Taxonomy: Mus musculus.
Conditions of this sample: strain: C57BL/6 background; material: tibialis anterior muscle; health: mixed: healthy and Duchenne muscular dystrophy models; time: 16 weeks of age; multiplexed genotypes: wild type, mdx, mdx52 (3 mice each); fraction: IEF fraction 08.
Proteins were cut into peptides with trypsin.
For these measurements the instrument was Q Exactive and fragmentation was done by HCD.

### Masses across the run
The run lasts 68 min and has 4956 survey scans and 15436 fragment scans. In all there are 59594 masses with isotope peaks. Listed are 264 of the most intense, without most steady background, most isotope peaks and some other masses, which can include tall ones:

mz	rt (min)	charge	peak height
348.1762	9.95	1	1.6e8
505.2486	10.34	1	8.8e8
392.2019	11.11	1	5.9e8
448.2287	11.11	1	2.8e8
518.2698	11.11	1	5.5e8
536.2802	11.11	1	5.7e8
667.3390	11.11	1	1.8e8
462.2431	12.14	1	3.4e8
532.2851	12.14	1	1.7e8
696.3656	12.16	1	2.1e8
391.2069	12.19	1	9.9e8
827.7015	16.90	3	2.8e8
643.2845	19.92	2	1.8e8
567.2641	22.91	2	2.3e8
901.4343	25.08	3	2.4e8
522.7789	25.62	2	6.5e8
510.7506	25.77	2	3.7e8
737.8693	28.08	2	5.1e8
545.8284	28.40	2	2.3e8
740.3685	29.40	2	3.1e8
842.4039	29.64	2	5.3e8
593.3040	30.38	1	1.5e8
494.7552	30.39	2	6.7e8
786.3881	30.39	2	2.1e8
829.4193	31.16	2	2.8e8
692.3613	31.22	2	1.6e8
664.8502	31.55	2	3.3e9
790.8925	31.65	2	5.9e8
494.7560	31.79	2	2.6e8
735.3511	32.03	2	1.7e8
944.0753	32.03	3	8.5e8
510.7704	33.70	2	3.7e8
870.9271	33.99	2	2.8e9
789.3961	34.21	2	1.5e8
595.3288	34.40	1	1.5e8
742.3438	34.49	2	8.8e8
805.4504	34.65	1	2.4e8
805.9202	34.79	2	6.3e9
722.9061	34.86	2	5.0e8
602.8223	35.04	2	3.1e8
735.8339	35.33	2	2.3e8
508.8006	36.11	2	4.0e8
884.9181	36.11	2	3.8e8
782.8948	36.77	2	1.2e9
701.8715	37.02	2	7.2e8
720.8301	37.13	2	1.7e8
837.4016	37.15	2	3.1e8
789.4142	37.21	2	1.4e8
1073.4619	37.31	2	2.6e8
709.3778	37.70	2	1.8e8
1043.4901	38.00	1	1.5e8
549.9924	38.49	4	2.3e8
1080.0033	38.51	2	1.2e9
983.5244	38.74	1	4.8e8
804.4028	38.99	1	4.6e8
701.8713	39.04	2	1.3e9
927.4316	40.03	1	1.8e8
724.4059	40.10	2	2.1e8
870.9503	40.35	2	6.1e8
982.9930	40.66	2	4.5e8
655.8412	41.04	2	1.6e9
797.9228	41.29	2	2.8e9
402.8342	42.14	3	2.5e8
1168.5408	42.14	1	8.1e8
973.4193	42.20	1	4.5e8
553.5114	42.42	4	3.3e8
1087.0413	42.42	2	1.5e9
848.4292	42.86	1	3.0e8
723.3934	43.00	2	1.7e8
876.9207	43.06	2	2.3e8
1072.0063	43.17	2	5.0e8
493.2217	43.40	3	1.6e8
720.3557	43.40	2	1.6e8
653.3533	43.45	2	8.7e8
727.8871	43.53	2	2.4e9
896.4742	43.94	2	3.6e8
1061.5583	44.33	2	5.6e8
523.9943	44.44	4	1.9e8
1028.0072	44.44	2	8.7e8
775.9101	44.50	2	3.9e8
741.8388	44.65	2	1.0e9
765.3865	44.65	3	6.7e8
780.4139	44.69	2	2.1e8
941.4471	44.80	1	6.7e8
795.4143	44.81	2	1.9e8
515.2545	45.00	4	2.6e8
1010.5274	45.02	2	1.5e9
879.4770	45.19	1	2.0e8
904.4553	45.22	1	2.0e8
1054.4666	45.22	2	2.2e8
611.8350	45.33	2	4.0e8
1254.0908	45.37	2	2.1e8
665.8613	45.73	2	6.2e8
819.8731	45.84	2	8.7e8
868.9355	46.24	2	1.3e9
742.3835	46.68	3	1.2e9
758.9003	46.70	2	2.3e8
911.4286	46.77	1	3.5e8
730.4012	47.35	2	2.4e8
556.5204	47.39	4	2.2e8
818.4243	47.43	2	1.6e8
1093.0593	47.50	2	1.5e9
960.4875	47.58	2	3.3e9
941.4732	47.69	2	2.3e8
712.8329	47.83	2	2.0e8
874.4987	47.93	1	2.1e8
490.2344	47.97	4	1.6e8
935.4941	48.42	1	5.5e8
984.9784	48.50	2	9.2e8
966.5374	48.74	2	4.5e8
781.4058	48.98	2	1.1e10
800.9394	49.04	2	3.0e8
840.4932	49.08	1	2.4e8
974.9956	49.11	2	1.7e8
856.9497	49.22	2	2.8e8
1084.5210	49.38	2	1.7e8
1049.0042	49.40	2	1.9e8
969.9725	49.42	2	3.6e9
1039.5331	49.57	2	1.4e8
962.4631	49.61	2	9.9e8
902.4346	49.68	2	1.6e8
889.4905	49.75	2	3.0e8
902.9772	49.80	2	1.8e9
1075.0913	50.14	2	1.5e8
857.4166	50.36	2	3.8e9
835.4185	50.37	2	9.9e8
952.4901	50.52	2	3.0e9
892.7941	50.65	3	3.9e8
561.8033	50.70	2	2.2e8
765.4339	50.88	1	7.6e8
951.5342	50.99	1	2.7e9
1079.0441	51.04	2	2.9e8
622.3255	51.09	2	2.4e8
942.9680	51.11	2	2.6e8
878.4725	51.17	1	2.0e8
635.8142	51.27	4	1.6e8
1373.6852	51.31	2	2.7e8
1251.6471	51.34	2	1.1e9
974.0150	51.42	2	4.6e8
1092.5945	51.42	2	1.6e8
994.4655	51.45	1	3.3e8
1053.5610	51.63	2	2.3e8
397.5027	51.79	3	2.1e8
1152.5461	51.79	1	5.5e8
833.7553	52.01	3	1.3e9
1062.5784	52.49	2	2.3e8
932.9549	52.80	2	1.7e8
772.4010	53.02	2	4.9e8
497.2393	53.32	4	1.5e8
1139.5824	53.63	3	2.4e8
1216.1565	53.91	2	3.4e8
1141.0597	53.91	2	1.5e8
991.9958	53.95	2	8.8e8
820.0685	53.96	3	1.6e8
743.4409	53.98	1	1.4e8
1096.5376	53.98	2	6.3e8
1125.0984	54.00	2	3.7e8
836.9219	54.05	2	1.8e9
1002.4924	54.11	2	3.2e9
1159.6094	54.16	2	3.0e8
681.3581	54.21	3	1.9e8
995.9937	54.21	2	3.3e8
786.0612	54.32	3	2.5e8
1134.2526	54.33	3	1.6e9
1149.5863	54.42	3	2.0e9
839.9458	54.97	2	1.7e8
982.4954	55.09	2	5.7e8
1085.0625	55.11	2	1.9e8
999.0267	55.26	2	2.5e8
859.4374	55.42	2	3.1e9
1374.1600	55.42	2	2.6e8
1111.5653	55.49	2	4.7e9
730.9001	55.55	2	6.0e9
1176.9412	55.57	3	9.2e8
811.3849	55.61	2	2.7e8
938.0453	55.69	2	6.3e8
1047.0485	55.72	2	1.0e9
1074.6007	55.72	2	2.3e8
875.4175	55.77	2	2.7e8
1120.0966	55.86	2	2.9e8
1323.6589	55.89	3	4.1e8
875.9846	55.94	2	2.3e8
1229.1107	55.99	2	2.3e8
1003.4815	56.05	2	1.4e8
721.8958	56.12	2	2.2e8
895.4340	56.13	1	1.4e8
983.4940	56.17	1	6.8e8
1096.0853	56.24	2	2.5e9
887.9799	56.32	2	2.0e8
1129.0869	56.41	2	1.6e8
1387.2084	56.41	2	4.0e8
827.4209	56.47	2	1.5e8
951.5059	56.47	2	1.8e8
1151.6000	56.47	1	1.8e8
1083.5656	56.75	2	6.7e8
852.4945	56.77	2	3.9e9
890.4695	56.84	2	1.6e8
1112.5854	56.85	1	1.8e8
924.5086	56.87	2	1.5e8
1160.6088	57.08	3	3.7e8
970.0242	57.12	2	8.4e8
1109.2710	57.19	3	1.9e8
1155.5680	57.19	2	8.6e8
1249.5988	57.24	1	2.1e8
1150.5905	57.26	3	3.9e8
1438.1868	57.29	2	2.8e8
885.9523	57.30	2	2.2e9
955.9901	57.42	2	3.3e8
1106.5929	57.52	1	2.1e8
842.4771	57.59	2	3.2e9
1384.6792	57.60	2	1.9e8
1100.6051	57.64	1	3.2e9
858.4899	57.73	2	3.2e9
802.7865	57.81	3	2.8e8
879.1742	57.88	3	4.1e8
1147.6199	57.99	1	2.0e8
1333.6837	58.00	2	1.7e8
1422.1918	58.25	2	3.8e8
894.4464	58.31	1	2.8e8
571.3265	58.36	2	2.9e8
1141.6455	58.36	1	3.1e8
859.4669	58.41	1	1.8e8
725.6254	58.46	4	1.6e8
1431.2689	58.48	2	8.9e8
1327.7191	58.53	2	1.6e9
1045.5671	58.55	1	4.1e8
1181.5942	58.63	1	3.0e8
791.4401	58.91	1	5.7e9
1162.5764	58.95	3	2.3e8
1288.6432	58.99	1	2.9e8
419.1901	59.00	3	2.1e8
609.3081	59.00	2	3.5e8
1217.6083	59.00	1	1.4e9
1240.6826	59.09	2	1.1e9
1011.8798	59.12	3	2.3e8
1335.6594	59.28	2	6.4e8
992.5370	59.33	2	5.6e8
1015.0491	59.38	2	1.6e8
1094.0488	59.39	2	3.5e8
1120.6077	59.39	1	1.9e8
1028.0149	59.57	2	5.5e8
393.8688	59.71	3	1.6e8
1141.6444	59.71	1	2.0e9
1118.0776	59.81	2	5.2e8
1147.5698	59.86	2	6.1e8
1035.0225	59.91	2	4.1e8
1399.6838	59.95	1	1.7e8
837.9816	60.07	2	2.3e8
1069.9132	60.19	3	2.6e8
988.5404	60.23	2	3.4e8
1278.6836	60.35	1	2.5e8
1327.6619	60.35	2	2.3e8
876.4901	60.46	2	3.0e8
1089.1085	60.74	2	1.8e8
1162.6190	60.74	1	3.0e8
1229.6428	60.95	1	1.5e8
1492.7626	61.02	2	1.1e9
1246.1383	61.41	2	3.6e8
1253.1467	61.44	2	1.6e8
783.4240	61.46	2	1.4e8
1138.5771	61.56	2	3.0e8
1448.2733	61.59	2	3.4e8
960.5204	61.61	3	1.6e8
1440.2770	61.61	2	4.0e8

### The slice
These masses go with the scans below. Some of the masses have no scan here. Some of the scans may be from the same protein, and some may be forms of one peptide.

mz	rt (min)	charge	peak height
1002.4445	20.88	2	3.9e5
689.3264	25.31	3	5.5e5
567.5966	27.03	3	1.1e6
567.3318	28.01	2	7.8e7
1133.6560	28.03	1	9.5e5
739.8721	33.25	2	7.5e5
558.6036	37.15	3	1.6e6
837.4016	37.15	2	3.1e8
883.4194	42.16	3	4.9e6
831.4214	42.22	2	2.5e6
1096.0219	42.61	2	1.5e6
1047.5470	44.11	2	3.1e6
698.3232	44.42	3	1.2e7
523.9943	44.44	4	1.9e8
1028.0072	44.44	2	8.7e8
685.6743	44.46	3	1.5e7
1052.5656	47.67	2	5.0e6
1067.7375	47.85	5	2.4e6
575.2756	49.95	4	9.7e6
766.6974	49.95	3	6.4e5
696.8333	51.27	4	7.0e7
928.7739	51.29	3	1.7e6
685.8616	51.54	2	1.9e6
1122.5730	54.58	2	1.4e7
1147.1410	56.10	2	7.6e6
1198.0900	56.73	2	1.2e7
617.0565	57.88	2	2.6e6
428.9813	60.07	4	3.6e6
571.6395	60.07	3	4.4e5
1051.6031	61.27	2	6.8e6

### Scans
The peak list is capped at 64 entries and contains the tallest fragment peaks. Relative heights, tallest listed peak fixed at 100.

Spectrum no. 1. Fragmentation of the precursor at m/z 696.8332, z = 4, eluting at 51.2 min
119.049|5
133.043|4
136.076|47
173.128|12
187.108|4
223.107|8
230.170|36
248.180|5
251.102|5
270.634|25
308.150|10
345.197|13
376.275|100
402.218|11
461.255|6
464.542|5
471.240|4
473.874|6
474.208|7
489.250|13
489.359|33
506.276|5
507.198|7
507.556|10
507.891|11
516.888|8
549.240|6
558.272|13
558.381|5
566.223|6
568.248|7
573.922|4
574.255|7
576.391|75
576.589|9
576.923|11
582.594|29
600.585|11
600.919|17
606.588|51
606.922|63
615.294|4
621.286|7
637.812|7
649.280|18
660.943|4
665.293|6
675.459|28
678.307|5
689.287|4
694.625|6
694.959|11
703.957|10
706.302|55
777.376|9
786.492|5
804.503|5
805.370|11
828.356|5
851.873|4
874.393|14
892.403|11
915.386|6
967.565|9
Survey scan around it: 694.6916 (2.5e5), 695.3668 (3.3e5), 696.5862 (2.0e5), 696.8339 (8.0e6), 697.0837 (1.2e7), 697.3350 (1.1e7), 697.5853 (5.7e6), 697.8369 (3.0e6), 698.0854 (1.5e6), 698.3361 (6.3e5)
Peptide call: (tmt)-DGSC(cam)GVSYVVQEPGDYEVSIK(tmt) + a calcium ion in place of two protons (+37.947 Da) (site open)
P(correct): 90%
From: Filamin-C (Flnc, Q8VHX6)
Ions assigned:
133.043 Imm-C(cam)
136.076 Imm-Y
187.108 int VS
223.107 int SY-CO
230.170 whole tag
251.102 int SY
345.197 b1
376.275 y1
402.218 b2
461.255 a3
471.240 b3-H2O
489.250 b3
489.359 y2
558.381 y3-H2O
576.391 y3
621.286 a4
649.280 b4
675.459 y4
678.307 a5
706.302 b5
777.376 a6
786.492 y5-H2O
804.503 y5
805.370 b6
874.393 b7-H2O
892.403 b7
967.565 y6

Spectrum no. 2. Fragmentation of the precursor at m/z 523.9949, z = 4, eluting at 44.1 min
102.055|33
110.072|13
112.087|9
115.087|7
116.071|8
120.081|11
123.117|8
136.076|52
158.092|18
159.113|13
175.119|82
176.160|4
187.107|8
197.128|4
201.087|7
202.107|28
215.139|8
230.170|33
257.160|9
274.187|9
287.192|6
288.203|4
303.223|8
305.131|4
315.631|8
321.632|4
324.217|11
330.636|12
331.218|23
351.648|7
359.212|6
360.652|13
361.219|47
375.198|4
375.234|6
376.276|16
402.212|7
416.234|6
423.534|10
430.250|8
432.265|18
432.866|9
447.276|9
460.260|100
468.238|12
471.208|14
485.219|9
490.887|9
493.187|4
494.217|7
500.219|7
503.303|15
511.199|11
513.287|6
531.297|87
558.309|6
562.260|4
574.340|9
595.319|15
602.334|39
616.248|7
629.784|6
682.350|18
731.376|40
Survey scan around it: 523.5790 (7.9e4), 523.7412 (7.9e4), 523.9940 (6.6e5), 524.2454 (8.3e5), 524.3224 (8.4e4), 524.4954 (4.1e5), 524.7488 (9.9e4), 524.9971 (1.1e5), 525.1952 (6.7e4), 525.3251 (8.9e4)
Peptide call: (tmt)-TEAAEIVEGEDSAYSVR plus a calcium ion in place of two protons (+37.947 Da), site not determined
P(correct): 90%
From: Filamin-C (Flnc, Q8VHX6)
Ions assigned:
102.055 Imm-E
112.087 Imm-R-NH3
136.076 Imm-Y
158.092 y1-NH3
159.113 int SV-CO
175.119 y1
187.107 int SV
201.087 int EA
230.170 whole tag
257.160 y2-NH3
274.187 y2
303.223 a1
331.218 b1
361.219 y3
432.265 a2
460.260 b2
503.303 a3
511.199 y9 2+
513.287 b3-H2O
531.297 b3
574.340 a4
595.319 y5
602.334 b4
616.248 y11-H2O 2+
682.350 y6
731.376 b5

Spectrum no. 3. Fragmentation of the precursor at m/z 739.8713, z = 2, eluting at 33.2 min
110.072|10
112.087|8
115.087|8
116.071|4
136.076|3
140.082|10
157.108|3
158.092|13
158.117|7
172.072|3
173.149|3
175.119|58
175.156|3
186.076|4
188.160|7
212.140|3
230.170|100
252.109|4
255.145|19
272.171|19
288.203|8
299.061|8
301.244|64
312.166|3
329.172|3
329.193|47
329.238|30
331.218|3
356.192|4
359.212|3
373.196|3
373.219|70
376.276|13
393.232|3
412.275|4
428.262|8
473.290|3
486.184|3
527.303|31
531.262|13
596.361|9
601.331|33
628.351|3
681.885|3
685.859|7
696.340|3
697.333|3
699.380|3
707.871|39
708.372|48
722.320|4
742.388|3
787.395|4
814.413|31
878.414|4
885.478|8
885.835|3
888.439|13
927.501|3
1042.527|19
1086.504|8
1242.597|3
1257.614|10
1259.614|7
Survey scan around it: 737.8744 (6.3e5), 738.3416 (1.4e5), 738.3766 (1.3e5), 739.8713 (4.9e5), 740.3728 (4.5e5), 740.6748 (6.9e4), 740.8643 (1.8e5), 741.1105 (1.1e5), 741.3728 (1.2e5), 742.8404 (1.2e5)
Peptide call: (tmt)-VM(ox)DTADLDTPR
P(correct): 99%
From: Ras-like protein family member 12 (Rasl12, Q08AT1)
Ions assigned:
112.087 Imm-R-NH3
157.108 y1-H2O
158.092 y1-NH3
175.119 y1
230.170 whole tag
255.145 y2-NH3
272.171 y2
301.244 a1
329.238 b1
356.192 y3-NH3
373.219 y3
412.275 b2-CH4SO
527.303 b3-CH4SO
601.331 y5
628.351 b4-CH4SO
707.871 precursor-CH4SO 2+
708.372 precursor-CH4SO 2+ M+1
787.395 y7
814.413 b6-CH4SO
878.414 b6
888.439 y8
927.501 b7-CH4SO
1042.527 b8-CH4SO
1086.504 y10-CH4SO

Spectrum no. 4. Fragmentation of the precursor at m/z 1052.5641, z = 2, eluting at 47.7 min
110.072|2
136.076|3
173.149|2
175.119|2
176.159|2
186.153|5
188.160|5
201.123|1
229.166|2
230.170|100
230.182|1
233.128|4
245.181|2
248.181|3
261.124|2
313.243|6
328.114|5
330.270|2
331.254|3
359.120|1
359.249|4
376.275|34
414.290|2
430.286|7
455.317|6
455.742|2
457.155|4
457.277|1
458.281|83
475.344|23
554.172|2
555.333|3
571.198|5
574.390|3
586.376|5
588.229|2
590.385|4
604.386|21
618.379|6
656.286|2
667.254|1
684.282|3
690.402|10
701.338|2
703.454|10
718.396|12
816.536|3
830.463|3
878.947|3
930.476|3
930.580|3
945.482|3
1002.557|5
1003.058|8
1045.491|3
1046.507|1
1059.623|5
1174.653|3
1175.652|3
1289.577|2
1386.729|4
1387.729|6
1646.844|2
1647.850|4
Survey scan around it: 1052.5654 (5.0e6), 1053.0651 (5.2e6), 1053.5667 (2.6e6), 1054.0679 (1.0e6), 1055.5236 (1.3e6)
Peptide call: (tmt)-K(succ)PYPDDENLVEVK(tmt)
P(correct): 90%
From: Puromycin-sensitive aminopeptidase (Npepps, Q11011)
Ions assigned:
136.076 Imm-Y
230.170 whole tag
233.128 int PY-CO
261.124 int PY
328.114 int PDD
359.120 int DEN
359.249 y1-NH3
376.275 y1
430.286 a1
457.155 int PDDE
457.277 y6-NH3 2+
458.281 b1
475.344 y2
555.333 b2
571.198 int PDDEN
586.376 y3-H2O
588.229 int PYPDD
604.386 y3
684.282 int PDDENL
690.402 a3
701.338 b9 2+
703.454 y4
718.396 b3
816.536 y5
930.476 b5
930.580 y6
1059.623 y7
1174.653 y8
1175.652 y8 M+1
1386.729 y10
1387.729 y10 M+1
1646.844 y12
1647.850 y12 M+1

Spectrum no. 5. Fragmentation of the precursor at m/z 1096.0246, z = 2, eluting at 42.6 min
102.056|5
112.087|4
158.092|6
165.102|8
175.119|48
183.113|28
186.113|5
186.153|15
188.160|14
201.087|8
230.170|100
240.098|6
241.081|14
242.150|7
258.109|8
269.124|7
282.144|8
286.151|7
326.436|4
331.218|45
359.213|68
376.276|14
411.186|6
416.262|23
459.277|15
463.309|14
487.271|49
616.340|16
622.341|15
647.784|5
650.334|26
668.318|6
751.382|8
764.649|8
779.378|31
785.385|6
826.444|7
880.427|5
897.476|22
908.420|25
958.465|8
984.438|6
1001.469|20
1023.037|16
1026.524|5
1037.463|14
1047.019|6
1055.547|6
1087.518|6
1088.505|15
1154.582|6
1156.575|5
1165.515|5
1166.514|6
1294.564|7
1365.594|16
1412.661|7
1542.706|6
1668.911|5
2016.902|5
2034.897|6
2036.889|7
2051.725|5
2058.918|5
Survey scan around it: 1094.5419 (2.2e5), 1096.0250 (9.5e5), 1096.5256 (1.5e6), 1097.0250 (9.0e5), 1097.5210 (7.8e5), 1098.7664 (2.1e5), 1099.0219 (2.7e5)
Peptide call: no peptide assigned

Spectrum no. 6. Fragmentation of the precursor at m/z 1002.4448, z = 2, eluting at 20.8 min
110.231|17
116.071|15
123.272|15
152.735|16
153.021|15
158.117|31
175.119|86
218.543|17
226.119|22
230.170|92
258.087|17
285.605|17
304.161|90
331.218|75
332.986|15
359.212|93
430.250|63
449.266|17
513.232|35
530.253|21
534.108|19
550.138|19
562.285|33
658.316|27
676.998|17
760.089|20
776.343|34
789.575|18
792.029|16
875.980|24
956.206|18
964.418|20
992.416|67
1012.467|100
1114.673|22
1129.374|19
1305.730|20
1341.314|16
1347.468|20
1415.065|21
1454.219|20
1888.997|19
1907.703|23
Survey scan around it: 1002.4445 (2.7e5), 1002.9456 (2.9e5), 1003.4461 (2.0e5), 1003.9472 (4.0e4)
Peptide call: (tmt)-EAC(cam)GESEPQEGAPEER
P(correct): 99%
From: Protein DOP1B (Dop1b, Q3UHQ6)
Ions assigned:
175.119 y1
226.119 int PQ
230.170 whole tag
304.161 y2
331.218 a1
359.212 b1
430.250 b2
513.232 y4-NH3
530.253 y4
562.285 a3
658.316 y6
776.343 b5
964.418 a7
992.416 b7
1012.467 y9

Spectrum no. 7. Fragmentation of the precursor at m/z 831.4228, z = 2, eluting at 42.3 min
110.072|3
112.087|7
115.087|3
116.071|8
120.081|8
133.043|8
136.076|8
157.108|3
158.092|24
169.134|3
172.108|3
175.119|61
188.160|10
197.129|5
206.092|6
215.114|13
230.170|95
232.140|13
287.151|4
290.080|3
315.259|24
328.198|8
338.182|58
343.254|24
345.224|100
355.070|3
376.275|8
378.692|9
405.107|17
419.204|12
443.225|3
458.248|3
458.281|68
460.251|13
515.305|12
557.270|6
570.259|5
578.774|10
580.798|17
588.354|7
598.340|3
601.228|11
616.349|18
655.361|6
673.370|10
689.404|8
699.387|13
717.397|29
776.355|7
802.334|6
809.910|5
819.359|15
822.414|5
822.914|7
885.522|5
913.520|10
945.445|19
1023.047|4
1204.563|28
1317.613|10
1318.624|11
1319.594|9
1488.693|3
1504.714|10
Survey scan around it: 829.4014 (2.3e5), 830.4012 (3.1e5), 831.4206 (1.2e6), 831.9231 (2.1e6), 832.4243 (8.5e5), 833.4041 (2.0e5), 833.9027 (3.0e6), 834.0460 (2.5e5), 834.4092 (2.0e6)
Peptide call: (tmt)-LDGTTPVC(cam)EDIGR
P(correct): 99%
From: Cytochrome b-c1 complex subunit 1, mitochondrial (Uqcrc1, Q9CZ13)
Ions assigned:
112.087 Imm-R-NH3
133.043 Imm-C(cam)
157.108 y1-H2O
158.092 y1-NH3
169.134 int PV-CO
175.119 y1
197.129 int PV
215.114 y2-NH3
230.170 whole tag
232.140 y2
290.080 int C(cam)E
315.259 a1
328.198 y3-NH3
343.254 b1
345.224 y3
405.107 int C(cam)ED
443.225 y4-NH3
458.281 b2
460.251 y4
515.305 b3
588.354 a4
598.340 b4-H2O
601.228 int PVC(cam)ED
616.349 b4
689.404 a5
699.387 b5-H2O
717.397 b5
822.414 precursor-H2O 2+
822.914 precursor-NH3 2+
885.522 a7
913.520 b7
945.445 y8
1204.563 y11
1317.613 b10
1318.624 b10 M+1
1319.594 y12

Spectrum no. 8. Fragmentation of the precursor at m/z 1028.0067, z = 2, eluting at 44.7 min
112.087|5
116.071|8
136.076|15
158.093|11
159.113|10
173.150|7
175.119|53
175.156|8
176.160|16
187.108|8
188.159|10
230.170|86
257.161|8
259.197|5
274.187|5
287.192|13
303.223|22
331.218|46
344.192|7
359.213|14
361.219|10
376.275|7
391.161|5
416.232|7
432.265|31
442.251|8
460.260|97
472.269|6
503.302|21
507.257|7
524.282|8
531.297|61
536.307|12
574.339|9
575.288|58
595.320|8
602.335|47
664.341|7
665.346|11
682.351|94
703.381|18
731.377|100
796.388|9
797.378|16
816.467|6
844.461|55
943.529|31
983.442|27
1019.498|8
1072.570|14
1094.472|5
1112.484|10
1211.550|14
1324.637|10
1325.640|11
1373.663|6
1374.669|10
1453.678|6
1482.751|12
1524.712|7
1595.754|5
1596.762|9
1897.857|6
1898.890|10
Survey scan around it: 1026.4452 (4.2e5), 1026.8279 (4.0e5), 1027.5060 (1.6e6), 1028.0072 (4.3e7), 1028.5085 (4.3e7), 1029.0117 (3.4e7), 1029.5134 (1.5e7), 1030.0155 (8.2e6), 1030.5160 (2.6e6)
Relative to scan 2, this peptide measures about 37.95 Da lighter. Recurring here: scan 2's b3, b4, b5, y1, y2, y3, y5 and y6.
Peptide call: (tmt)-TEAAEIVEGEDSAYSVR
P(correct): 99%
From: Filamin-C (Flnc, Q8VHX6)
Ions assigned:
112.087 Imm-R-NH3
136.076 Imm-Y
158.093 y1-NH3
159.113 int SV-CO
175.119 y1
187.108 int SV
230.170 whole tag
257.161 y2-NH3
274.187 y2
303.223 a1
331.218 b1
344.192 y3-NH3
361.219 y3
432.265 a2
442.251 b2-H2O
460.260 b2
503.302 a3
507.257 y4-NH3
524.282 y4
531.297 b3
574.339 a4
595.320 y5
602.335 b4
664.341 y6-H2O
682.351 y6
703.381 a5
731.377 b5
797.378 y7
816.467 a6
844.461 b6
943.529 b7
983.442 y9
1019.498 precursor-NH3 2+
1072.570 b8
1094.472 y10-H2O
1112.484 y10
1211.550 y11
1324.637 y12
1325.640 y12 M+1
1373.663 b11
1374.669 b11 M+1
1453.678 y13
1524.712 y14
1595.754 y15
1596.762 y15 M+1

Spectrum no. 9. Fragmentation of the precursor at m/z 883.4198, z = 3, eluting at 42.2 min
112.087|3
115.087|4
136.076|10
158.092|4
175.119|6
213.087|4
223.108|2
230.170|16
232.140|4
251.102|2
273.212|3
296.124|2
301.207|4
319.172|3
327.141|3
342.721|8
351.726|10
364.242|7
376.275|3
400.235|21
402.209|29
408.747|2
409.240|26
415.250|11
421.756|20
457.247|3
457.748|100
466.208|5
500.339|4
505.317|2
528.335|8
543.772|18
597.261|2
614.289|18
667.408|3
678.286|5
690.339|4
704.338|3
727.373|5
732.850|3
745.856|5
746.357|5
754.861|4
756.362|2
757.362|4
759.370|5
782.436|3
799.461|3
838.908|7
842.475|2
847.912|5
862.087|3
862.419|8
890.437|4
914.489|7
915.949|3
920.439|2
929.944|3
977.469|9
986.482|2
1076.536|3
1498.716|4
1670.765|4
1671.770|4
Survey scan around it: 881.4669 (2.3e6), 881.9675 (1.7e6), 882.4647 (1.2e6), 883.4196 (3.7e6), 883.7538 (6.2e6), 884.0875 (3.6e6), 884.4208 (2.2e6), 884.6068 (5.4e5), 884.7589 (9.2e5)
Peptide call: (tmt)-ANIRDN(deam)GDGTYTVSYLPDM(ox)SGR
P(correct): 99%
From: Filamin-C (Flnc, Q8VHX6)
Ions assigned:
112.087 Imm-R-NH3
136.076 Imm-Y
158.092 y1-NH3
175.119 y1
213.087 int PD
223.108 int SY-CO
230.170 whole tag
232.140 y2
251.102 int SY
273.212 a1
301.207 b1
319.172 y3
342.721 b4 2+
400.235 b5 2+
402.209 y4-CH4SO
415.250 b2
457.748 b6 2+
466.208 y4
500.339 a3
528.335 b3
543.772 b8 2+
614.289 b10-NH3 2+
667.408 b4-NH3
678.286 y6
704.338 b11 2+
727.373 y7-CH4SO
745.856 b12-H2O 2+
746.357 b12-H2O 2+ M+1
754.861 b12 2+
782.436 b5-NH3
799.461 b5
838.908 b14-H2O 2+
847.912 b14 2+
862.087 precursor-CH4SO 3+
862.419 precursor-CH4SO 3+ M+1
890.437 y8-CH4SO
914.489 b6
920.439 b15-H2O 2+
977.469 b16-NH3 2+
1076.536 y10-CH4SO
1498.716 y14-CH4SO
1670.765 y16-CH4SO
1671.770 y16-CH4SO M+1

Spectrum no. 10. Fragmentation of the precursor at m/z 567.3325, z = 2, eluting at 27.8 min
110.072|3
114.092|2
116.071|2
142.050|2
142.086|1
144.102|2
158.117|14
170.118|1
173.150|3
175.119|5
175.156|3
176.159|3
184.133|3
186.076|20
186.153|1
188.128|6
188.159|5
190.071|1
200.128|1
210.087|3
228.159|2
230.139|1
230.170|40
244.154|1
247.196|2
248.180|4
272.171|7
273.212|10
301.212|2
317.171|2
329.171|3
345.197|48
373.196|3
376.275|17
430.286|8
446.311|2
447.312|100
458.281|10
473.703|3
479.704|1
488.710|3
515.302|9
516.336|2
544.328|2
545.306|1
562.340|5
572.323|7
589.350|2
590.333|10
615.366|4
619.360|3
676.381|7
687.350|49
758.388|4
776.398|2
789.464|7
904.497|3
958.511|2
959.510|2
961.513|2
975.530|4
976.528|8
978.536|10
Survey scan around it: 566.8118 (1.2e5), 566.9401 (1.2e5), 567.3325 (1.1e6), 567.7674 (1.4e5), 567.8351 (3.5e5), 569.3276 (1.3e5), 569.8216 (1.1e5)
Peptide call: (tmt)-DLGGN(deam)AK(tmt)
P(correct): 99%
From: Isocitrate dehydrogenase [NAD] subunit alpha, mitochondrial (Idh3a, Q9D6R2)
Ions assigned:
230.170 whole tag
345.197 b1
376.275 y1
430.286 a2
447.312 y2
458.281 b2
515.302 b3
544.328 y3-H2O
562.340 y3
572.323 b4
619.360 y4
676.381 y5
687.350 b5
758.388 b6
789.464 y6

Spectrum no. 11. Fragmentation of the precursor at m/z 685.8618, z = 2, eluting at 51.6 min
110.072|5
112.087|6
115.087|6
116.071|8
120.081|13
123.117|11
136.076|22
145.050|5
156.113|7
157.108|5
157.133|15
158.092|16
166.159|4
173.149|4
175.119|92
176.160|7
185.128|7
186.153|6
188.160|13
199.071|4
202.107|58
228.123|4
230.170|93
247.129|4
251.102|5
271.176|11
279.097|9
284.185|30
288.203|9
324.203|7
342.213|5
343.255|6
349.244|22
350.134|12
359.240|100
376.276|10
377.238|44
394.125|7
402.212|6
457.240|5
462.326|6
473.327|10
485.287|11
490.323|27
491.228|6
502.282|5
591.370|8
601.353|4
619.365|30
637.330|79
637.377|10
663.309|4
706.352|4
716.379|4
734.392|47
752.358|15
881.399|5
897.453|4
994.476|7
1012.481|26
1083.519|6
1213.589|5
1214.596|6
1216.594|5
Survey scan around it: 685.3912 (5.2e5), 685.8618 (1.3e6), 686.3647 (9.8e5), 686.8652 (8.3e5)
Peptide call: (tmt)-FLEN(deam)YDAIR
P(correct): 99%
From: Ubiquitin carboxyl-terminal hydrolase isozyme L3 (Uchl3, Q9JKB1)
Ions assigned:
112.087 Imm-R-NH3
120.081 Imm-F
136.076 Imm-Y
157.108 y1-H2O
157.133 int AI-CO
158.092 y1-NH3
175.119 y1
185.128 int AI
230.170 whole tag
251.102 int N(deam)Y-CO
271.176 y2-NH3
279.097 int N(deam)Y
288.203 y2
342.213 y3-NH3
349.244 a1
350.134 int YDA
359.240 y3
377.238 b1
394.125 int N(deam)YD
457.240 y4-NH3
462.326 a2
490.323 b2
591.370 a3
601.353 b3-H2O
619.365 b3
637.330 y5
716.379 b4-H2O
734.392 b4
752.358 y6
881.399 y7
897.453 b5
994.476 y8
1012.481 b6
1083.519 b7

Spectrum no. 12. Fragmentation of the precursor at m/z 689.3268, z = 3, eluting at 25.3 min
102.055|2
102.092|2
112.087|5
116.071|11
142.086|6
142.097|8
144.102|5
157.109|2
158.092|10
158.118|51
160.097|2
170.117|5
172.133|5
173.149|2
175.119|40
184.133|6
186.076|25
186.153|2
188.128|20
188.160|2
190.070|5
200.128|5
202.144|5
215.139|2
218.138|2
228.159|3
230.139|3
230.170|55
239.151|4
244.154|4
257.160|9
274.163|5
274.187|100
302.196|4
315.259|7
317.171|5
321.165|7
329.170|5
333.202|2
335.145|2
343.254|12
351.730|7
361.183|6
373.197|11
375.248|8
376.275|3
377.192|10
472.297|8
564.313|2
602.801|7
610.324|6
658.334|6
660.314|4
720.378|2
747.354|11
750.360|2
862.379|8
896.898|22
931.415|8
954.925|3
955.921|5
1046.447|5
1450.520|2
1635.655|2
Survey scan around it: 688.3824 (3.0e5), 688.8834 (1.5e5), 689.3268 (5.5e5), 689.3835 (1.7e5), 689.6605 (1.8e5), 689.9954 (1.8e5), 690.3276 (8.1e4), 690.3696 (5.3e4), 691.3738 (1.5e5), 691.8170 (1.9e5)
Peptide call: (tmt)-IEC(cam)DDK(tmt)GDGSC(cam)D(-h2o)VR
P(correct): 40%
Runners-up: (tmt)-IEC(cam)DDK(tmt)GD(-h2o)GSC(cam)DVR (40%); (tmt)-IEC(cam)DDK(tmt)GDGS(-h2o)C(cam)DVR (10%)
From: Filamin-C (Flnc, Q8VHX6) (or a close relative)
Ions assigned (top candidate):
102.055 Imm-E
112.087 Imm-R-NH3
157.109 y1-H2O
158.092 y1-NH3
175.119 y1
230.170 whole tag
257.160 y2-NH3
274.187 y2
315.259 a1
343.254 b1
472.297 b2
602.801 y9 2+
610.324 b6 2+
660.314 y10 2+
747.354 b4
862.379 b5
896.898 b12 2+

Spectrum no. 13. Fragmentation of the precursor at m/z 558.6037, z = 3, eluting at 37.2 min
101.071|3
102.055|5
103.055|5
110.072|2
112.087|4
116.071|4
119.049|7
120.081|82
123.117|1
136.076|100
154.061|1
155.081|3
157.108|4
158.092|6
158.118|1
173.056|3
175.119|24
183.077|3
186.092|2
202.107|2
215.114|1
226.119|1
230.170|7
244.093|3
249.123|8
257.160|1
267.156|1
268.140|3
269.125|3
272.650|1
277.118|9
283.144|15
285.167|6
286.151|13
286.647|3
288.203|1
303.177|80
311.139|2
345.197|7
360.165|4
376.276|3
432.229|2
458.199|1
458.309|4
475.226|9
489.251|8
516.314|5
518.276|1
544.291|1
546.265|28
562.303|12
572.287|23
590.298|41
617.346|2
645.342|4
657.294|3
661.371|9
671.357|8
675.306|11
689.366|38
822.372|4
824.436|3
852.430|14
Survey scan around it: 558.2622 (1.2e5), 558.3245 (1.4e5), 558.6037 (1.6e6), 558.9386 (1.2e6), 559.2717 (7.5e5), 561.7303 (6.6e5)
Peptide call: (tmt)-DSGTVYFEAGDQR
P(correct): 99%
From: Obscurin (Obscn, A2AAJ9)
Ions assigned:
101.071 Imm-Q
102.055 Imm-E
112.087 Imm-R-NH3
120.081 Imm-F
136.076 Imm-Y
157.108 y1-H2O
158.092 y1-NH3
173.056 int GD
175.119 y1
230.170 whole tag
244.093 int DQ
249.123 int FE-CO
277.118 int FE
283.144 int YF-CO
285.167 y2-H2O
286.151 y2-NH3
303.177 y2
311.139 int YF
345.197 b1
432.229 b2
458.199 y4-NH3
475.226 y4
489.251 b3
546.265 y5
562.303 a4
572.287 b4-H2O
590.298 b4
657.294 y6-H2O
661.371 a5
671.357 b5-H2O
675.306 y6
689.366 b5
822.372 y7
824.436 a6
852.430 b6

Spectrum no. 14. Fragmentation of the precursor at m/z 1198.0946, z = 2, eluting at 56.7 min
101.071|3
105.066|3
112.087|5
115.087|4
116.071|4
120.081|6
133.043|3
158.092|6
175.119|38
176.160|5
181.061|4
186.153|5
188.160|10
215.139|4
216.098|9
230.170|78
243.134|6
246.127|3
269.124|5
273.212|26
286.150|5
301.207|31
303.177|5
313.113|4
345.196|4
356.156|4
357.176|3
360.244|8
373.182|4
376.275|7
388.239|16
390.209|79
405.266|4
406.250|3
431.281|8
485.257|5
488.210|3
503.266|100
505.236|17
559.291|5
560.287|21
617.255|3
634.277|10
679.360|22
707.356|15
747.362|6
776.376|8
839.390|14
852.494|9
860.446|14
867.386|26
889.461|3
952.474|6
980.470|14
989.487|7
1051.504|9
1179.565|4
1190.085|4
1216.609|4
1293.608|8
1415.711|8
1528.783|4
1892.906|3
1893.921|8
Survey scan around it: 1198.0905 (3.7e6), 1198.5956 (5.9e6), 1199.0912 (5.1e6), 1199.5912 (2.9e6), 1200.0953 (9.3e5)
Peptide call: (tmt)-ASDGFC(cam)IAQNIELIEDSQR
P(correct): 99%
From: Lymphocyte antigen 6C1 (Ly6c1, P0CW02) (or a close relative)
Ions assigned:
101.071 Imm-Q
112.087 Imm-R-NH3
120.081 Imm-F
133.043 Imm-C(cam)
158.092 y1-NH3
175.119 y1
215.139 int IE-CO
216.098 int SQ
230.170 whole tag
243.134 int IE
273.212 a1
286.150 y2-NH3
301.207 b1
303.177 y2
357.176 int NIE
360.244 a2
373.182 y3-NH3
388.239 b2
390.209 y3
485.257 b3-H2O
488.210 y4-NH3
503.266 b3
505.236 y4
560.287 b4
617.255 y5-NH3
634.277 y5
679.360 a5
707.356 b5
747.362 y6
839.390 a6
860.446 y7
867.386 b6
952.474 a7
980.470 b7
989.487 y8
1051.504 b8
1179.565 b9
1216.609 y10
1293.608 b10
1415.711 y12
1528.783 y13
1892.906 y16
1893.921 y16 M+1

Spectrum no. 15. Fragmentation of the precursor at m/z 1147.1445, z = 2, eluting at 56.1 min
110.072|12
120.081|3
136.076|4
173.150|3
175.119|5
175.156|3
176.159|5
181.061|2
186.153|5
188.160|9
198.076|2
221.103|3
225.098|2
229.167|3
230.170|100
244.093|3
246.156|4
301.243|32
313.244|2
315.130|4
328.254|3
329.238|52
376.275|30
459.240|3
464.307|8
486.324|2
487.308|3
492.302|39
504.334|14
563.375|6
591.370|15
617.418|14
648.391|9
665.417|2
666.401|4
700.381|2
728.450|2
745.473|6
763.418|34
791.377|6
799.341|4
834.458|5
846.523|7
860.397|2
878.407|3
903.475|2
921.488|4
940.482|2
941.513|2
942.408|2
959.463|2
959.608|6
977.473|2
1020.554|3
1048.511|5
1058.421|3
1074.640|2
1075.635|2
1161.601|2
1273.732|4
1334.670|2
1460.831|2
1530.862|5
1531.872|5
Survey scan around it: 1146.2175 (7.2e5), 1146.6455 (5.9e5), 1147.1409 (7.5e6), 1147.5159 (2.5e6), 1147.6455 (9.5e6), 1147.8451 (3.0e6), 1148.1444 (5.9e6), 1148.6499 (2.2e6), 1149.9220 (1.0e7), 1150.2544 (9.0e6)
Peptide call: (tmt)-VYVGN(deam)ASVAQDITQLQK(tmt)
P(correct): 99%
From: Dual specificity protein phosphatase 3 (Dusp3, Q9D7X3)
Ions assigned:
136.076 Imm-Y
230.170 whole tag
244.093 int QD
301.243 a1
315.130 int AQD
329.238 b1
376.275 y1
464.307 a2
486.324 y2-H2O
487.308 y2-NH3
492.302 b2
504.334 y2
563.375 a3
591.370 b3
617.418 y3
648.391 b4
728.450 y4-NH3
745.473 y4
763.418 b5
834.458 b6
846.523 y5
903.475 b7-H2O
921.488 b7
959.608 y6
1020.554 b8
1074.640 y7
1075.635 y7 M+1
1273.732 y9
1334.670 b11
1530.862 y12
1531.872 y12 M+1

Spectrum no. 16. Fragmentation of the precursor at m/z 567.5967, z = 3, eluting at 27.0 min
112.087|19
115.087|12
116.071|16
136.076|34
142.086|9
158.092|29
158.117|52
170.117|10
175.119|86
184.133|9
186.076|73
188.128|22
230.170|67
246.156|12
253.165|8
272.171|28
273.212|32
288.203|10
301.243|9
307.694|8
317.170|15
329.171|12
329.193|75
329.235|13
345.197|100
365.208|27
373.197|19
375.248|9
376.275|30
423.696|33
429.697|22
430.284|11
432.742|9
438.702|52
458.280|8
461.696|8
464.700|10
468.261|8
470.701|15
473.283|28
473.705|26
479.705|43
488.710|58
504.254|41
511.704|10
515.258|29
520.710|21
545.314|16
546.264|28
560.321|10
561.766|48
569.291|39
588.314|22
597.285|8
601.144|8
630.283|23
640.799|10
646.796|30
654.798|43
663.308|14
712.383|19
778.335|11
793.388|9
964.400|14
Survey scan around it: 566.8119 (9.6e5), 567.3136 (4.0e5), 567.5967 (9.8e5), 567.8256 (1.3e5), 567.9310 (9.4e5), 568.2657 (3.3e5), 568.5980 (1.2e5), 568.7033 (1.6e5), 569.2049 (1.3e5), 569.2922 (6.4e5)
Peptide call: (tmt)-DIRDYN(deam)DADM(ox)AR
P(correct): 95%
From: LRP chaperone MESD (Mesd, Q9ERE7)
Ions assigned:
112.087 Imm-R-NH3
136.076 Imm-Y
158.092 y1-NH3
175.119 y1
230.170 whole tag
246.156 y2
307.694 b3 2+
329.193 y3-CH4SO
345.197 b1
365.208 b4 2+
430.284 a2
458.280 b2
504.254 b6 2+
515.258 y5-CH4SO
546.264 precursor-CH4SO 3+
561.766 b7 2+
597.285 b8 2+
630.283 y6-CH4SO
654.798 b9 2+
712.383 b4-NH3

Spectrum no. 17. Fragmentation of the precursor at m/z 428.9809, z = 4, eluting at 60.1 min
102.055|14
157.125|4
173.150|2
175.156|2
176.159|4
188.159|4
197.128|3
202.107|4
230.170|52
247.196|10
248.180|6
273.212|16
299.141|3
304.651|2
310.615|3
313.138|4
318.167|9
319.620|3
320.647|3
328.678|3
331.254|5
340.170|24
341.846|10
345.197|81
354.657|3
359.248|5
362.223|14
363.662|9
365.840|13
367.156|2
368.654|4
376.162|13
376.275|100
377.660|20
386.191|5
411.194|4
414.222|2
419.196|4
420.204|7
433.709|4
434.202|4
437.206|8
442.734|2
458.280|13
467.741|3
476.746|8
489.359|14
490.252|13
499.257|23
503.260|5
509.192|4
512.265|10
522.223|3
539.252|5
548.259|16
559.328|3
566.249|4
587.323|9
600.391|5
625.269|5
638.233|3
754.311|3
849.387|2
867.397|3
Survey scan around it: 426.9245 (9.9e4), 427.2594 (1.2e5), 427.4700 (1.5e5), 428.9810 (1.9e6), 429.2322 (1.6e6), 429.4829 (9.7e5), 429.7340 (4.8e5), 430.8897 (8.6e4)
Peptide call: (tmt)-DIEEIIDELK(tmt) + a calcium ion in place of two protons (+37.947 Da) (site open)
P(correct): 90%
From: NADH dehydrogenase [ubiquinone] flavoprotein 2, mitochondrial (Ndufv2, Q9D6J6)
Ions assigned:
102.055 Imm-E
230.170 whole tag
345.197 b1
359.248 y1-NH3
376.275 y1
458.280 b2
489.359 y2
600.391 y3-H2O
625.269 b3
754.311 b4
849.387 b5-H2O
867.397 b5

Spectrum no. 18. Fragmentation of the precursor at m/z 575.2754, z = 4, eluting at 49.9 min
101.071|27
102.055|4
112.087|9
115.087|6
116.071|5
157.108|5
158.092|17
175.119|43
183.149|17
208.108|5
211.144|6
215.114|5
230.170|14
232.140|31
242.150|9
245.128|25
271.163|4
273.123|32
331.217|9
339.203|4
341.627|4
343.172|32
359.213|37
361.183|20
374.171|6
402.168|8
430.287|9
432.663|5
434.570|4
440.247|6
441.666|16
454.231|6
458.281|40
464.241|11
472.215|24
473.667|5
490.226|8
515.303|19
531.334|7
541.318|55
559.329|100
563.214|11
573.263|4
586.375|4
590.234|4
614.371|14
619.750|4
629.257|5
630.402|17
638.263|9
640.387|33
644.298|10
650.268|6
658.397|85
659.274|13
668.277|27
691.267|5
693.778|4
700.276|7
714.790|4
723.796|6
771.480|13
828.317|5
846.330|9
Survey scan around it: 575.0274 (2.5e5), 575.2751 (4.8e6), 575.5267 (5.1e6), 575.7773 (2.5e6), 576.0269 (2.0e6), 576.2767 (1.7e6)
Peptide call: (tmt)-EVTVIQPLQDAEAM(ox)EEGR, carrying a calcium ion in place of two protons (+37.947 Da) at an undetermined site
P(correct): 90%
From: Obscurin (Obscn, A2AAJ9)
Ions assigned:
101.071 Imm-Q
102.055 Imm-E
112.087 Imm-R-NH3
157.108 y1-H2O
158.092 y1-NH3
175.119 y1
183.149 int PL-CO
211.144 int PL
215.114 y2-NH3
230.170 whole tag
232.140 y2
242.150 int IQ
331.217 a1
339.203 int IQP
343.172 y3-H2O
359.213 b1
361.183 y3
430.287 a2
441.666 y8-CH4SO 2+
454.231 int PLQD
458.281 b2
472.215 y4-H2O
473.667 y8 2+
490.226 y4
531.334 a3
541.318 b3-H2O
559.329 b3
573.263 y5-CH4SO
630.402 a4
640.387 b4-H2O
644.298 y6-CH4SO
658.397 b4
668.277 y12-CH4SO 2+
691.267 y6-NH3
700.276 y12 2+
771.480 b5

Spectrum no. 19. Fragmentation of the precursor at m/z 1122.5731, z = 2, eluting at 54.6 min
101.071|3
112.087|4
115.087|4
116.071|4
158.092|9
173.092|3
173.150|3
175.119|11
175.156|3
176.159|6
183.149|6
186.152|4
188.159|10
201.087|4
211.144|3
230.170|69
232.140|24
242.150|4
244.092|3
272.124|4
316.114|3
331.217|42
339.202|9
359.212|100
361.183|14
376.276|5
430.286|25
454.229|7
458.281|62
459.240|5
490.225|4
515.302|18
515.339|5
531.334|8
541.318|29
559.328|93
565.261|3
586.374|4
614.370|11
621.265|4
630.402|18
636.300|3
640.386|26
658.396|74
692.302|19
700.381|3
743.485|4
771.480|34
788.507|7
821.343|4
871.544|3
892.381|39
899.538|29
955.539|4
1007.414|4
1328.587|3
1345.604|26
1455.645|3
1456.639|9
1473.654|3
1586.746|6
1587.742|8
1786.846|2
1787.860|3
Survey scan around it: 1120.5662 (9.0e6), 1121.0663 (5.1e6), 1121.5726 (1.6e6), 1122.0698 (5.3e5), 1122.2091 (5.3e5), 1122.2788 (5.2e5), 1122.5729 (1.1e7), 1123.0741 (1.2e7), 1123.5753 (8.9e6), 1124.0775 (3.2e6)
Relative to scan 18, this peptide measures about 53.94 Da lighter. Recurring here: scan 18's b2, b3, b4, b5, y1, y2, y3 and y4.
Peptide call: (tmt)-EVTVIQPLQDAEAMEEGR
P(correct): 99%
From: Obscurin (Obscn, A2AAJ9)
Ions assigned:
101.071 Imm-Q
112.087 Imm-R-NH3
158.092 y1-NH3
173.092 int AE-CO
175.119 y1
183.149 int PL-CO
201.087 int AE
211.144 int PL
230.170 whole tag
232.140 y2
242.150 int IQ
244.092 int QD
272.124 int AEA
316.114 int DAE
331.217 a1
339.202 int IQP
359.212 b1
361.183 y3
430.286 a2
454.229 int PLQD
458.281 b2
490.225 y4
531.334 a3
541.318 b3-H2O
559.328 b3
621.265 y5
630.402 a4
640.386 b4-H2O
658.396 b4
692.302 y6
743.485 a5
771.480 b5
821.343 y7
871.544 a6
892.381 y8
899.538 b6
1007.414 y9
1328.587 y12-NH3
1345.604 y12
1455.645 y13-H2O
1456.639 y13-NH3
1473.654 y13
1586.746 y14
1587.742 y14 M+1
1786.846 y16
1787.860 y16 M+1

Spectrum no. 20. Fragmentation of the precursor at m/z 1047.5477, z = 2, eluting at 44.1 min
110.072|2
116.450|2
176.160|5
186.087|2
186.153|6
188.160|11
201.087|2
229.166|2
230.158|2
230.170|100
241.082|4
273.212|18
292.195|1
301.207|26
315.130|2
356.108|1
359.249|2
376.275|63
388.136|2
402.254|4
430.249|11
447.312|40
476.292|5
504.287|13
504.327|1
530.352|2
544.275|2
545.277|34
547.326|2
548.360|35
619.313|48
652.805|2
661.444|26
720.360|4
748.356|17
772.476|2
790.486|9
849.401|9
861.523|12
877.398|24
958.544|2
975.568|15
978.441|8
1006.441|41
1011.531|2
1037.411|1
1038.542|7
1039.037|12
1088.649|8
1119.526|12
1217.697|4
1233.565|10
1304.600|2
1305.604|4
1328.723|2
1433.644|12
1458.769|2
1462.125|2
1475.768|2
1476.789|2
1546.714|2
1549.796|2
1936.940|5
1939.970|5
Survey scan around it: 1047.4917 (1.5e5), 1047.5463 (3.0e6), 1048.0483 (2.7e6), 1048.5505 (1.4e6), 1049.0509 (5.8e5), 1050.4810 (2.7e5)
Peptide call: (tmt)-LEDEE(me)EMNAELTAK(tmt)
P(correct): 20%
Runners-up: (tmt)-LEDEEE(me)MNAELTAK(tmt) (20%); (tmt)-LE(me)DEEEMNAELTAK(tmt) (20%); (tmt)-LEDE(me)EEMNAELTAK(tmt) (20%)
From: Myosin-7 (Myh7, Q91Z83) (or a close relative)
Ions assigned (top candidate):
230.170 whole tag
315.130 int NAE
359.249 y1-NH3
376.275 y1
388.136 int DEE(me)
447.312 y2
530.352 y3-H2O
548.360 y3
661.444 y4
772.476 y5-H2O
790.486 y5
861.523 y6
958.544 y7-NH3
975.568 y7
1546.714 b11

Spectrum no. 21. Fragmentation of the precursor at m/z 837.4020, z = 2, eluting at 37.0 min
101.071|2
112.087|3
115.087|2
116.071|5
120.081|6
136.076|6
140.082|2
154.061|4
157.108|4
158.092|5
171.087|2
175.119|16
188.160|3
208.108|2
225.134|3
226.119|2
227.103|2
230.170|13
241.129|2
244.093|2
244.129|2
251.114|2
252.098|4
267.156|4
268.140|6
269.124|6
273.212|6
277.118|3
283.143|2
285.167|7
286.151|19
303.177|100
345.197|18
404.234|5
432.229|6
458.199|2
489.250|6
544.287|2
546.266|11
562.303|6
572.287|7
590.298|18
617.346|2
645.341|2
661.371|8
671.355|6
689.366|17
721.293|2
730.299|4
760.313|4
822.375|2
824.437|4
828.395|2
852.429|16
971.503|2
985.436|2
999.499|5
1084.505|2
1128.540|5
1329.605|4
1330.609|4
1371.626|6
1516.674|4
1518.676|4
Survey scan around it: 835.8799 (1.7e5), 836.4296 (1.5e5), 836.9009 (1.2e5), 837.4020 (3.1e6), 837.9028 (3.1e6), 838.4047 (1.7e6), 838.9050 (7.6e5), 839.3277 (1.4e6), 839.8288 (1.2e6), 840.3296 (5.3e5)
The same neutral mass as scan 13, in a different charge state and at about the same time. Shared peaks include that scan's b3, b4, b5, b6, y1, y2, y5 and y7.
Peptide call: (tmt)-DSGTVYFEAGDQR
P(correct): 99%
From: Obscurin (Obscn, A2AAJ9)
Ions assigned:
101.071 Imm-Q
112.087 Imm-R-NH3
120.081 Imm-F
136.076 Imm-Y
157.108 y1-H2O
158.092 y1-NH3
175.119 y1
230.170 whole tag
244.093 int DQ
277.118 int FE
285.167 y2-H2O
286.151 y2-NH3
303.177 y2
345.197 b1
404.234 a2
432.229 b2
458.199 y4-NH3
489.250 b3
546.266 y5
562.303 a4
572.287 b4-H2O
590.298 b4
661.371 a5
671.355 b5-H2O
689.366 b5
822.375 y7
824.437 a6
828.395 precursor-H2O 2+
852.429 b6
971.503 a7
985.436 y8
999.499 b7
1084.505 y9
1128.540 b8
1329.605 y12
1330.609 y12 M+1
1371.626 b11

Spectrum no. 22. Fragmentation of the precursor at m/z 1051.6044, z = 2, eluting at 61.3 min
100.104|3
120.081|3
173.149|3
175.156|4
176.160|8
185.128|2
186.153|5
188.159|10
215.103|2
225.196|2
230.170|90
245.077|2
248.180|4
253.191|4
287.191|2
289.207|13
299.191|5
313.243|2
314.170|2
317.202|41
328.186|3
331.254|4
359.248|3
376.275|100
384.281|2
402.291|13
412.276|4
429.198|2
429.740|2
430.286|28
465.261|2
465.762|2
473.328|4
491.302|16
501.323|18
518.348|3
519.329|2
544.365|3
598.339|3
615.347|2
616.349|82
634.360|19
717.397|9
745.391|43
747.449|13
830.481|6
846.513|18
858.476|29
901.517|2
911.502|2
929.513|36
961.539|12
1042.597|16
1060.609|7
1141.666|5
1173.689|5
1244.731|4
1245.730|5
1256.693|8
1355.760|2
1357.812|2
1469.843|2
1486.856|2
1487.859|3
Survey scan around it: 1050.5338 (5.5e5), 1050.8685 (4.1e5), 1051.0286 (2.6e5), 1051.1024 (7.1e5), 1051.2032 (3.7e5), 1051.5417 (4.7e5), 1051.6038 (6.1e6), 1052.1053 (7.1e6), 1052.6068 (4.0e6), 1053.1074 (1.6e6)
Peptide call: (tmt)-SLADELALVDVLE(me)DK(tmt)
P(correct): 90%
From: L-lactate dehydrogenase B chain (Ldhb, P16125)
Ions assigned:
185.128 int LA
215.103 int VD
230.170 whole tag
245.077 int DE
289.207 a1
314.170 int ELA
317.202 b1
328.186 int LVD
359.248 y1-NH3
376.275 y1
402.291 a2
412.276 b2-H2O
429.198 int LADE
430.286 b2
473.328 a3
491.302 y2
501.323 b3
598.339 b4-H2O
616.349 b4
634.360 y3
717.397 a5
745.391 b5
747.449 y4
830.481 a6
846.513 y5
858.476 b6
901.517 a7
911.502 b7-H2O
929.513 b7
961.539 y6
1042.597 b8
1060.609 y7
1141.666 b9
1173.689 y8
1244.731 y9
1245.730 y9 M+1
1256.693 b10
1355.760 b11
1357.812 y10
1486.856 y11
1487.859 y11 M+1

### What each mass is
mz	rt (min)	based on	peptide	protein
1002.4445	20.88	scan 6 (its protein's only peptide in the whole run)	(tmt)-EAC(cam)GESEPQEGAPEER	Dop1b (rests on one peptide)
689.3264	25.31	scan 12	(tmt)-IEC(cam)DDK(tmt)GDGSC(cam)D(-h2o)VR (site uncertain)	Flnc (or a close relative)
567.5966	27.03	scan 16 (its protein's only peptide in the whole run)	(tmt)-DIRDYN(deam)DADM(ox)AR	Mesd (rests on one peptide)
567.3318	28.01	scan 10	(tmt)-DLGGN(deam)AK(tmt)	Idh3a
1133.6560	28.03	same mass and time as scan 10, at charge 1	(tmt)-DLGGN(deam)AK(tmt)	Idh3a
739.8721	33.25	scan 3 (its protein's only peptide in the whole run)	(tmt)-VM(ox)DTADLDTPR	Rasl12 (rests on one peptide)
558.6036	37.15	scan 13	(tmt)-DSGTVYFEAGDQR	Obscn
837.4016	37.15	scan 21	(tmt)-DSGTVYFEAGDQR	Obscn
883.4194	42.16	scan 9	(tmt)-ANIRDN(deam)GDGTYTVSYLPDM(ox)SGR	Flnc
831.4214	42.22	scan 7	(tmt)-LDGTTPVC(cam)EDIGR	Uqcrc1
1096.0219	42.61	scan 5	unknown	-
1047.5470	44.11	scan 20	(tmt)-LEDEE(me)EMNAELTAK(tmt) (site uncertain)	Myh7 (or a close relative)
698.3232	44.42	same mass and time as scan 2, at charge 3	(tmt)-TEAAEIVEGEDSAYSVR + a calcium ion in place of two protons (+37.947 Da) (site open)	Flnc
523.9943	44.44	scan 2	(tmt)-TEAAEIVEGEDSAYSVR with a calcium ion in place of two protons (+37.947 Da) (unlocalised)	Flnc
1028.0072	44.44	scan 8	(tmt)-TEAAEIVEGEDSAYSVR	Flnc
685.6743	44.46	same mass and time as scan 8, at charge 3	(tmt)-TEAAEIVEGEDSAYSVR	Flnc
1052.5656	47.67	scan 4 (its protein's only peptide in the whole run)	(tmt)-K(succ)PYPDDENLVEVK(tmt)	Npepps (rests on one peptide)
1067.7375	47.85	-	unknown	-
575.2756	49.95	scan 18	(tmt)-EVTVIQPLQDAEAM(ox)EEGR with a calcium ion in place of two protons (+37.947 Da) (unlocalised)	Obscn
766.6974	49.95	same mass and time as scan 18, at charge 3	(tmt)-EVTVIQPLQDAEAM(ox)EEGR and a calcium ion in place of two protons (+37.947 Da), position not fixed by the fragments	Obscn
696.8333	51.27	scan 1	(tmt)-DGSC(cam)GVSYVVQEPGDYEVSIK(tmt) + a calcium ion in place of two protons (+37.947 Da) (site open)	Flnc
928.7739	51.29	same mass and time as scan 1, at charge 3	(tmt)-DGSC(cam)GVSYVVQEPGDYEVSIK(tmt), carrying a calcium ion in place of two protons (+37.947 Da) at an undetermined site	Flnc
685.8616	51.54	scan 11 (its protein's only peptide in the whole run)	(tmt)-FLEN(deam)YDAIR	Uchl3 (rests on one peptide)
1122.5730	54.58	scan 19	(tmt)-EVTVIQPLQDAEAMEEGR	Obscn
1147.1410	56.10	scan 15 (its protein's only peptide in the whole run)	(tmt)-VYVGN(deam)ASVAQDITQLQK(tmt)	Dusp3 (rests on one peptide)
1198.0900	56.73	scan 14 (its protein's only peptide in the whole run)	(tmt)-ASDGFC(cam)IAQNIELIEDSQR	Ly6c1 (or a close relative) (rests on one peptide)
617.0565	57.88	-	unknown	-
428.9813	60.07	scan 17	(tmt)-DIEEIIDELK(tmt) and a calcium ion in place of two protons (+37.947 Da), position not fixed by the fragments	Ndufv2
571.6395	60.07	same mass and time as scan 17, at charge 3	(tmt)-DIEEIIDELK(tmt) + a calcium ion in place of two protons (+37.947 Da) (site open)	Ndufv2
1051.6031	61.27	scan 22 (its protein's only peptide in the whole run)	(tmt)-SLADELALVDVLE(me)DK(tmt)	Ldhb (rests on one peptide)

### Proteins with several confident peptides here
- Scans 1, 2, 8, 9 and 12: 4 peptides of Filamin-C (Flnc, Q8VHX6). These scans cover residues 617-630, 1589-1610, 2262-2278 and 2367-2387 of its 2726 residues. 1 of the peptides could also come from a close relative.
- Scans 13, 18, 19 and 21: 2 peptides of Obscurin (Obscn, A2AAJ9). These scans cover residues 2989-3006 and 3504-3516 of its 8886 residues.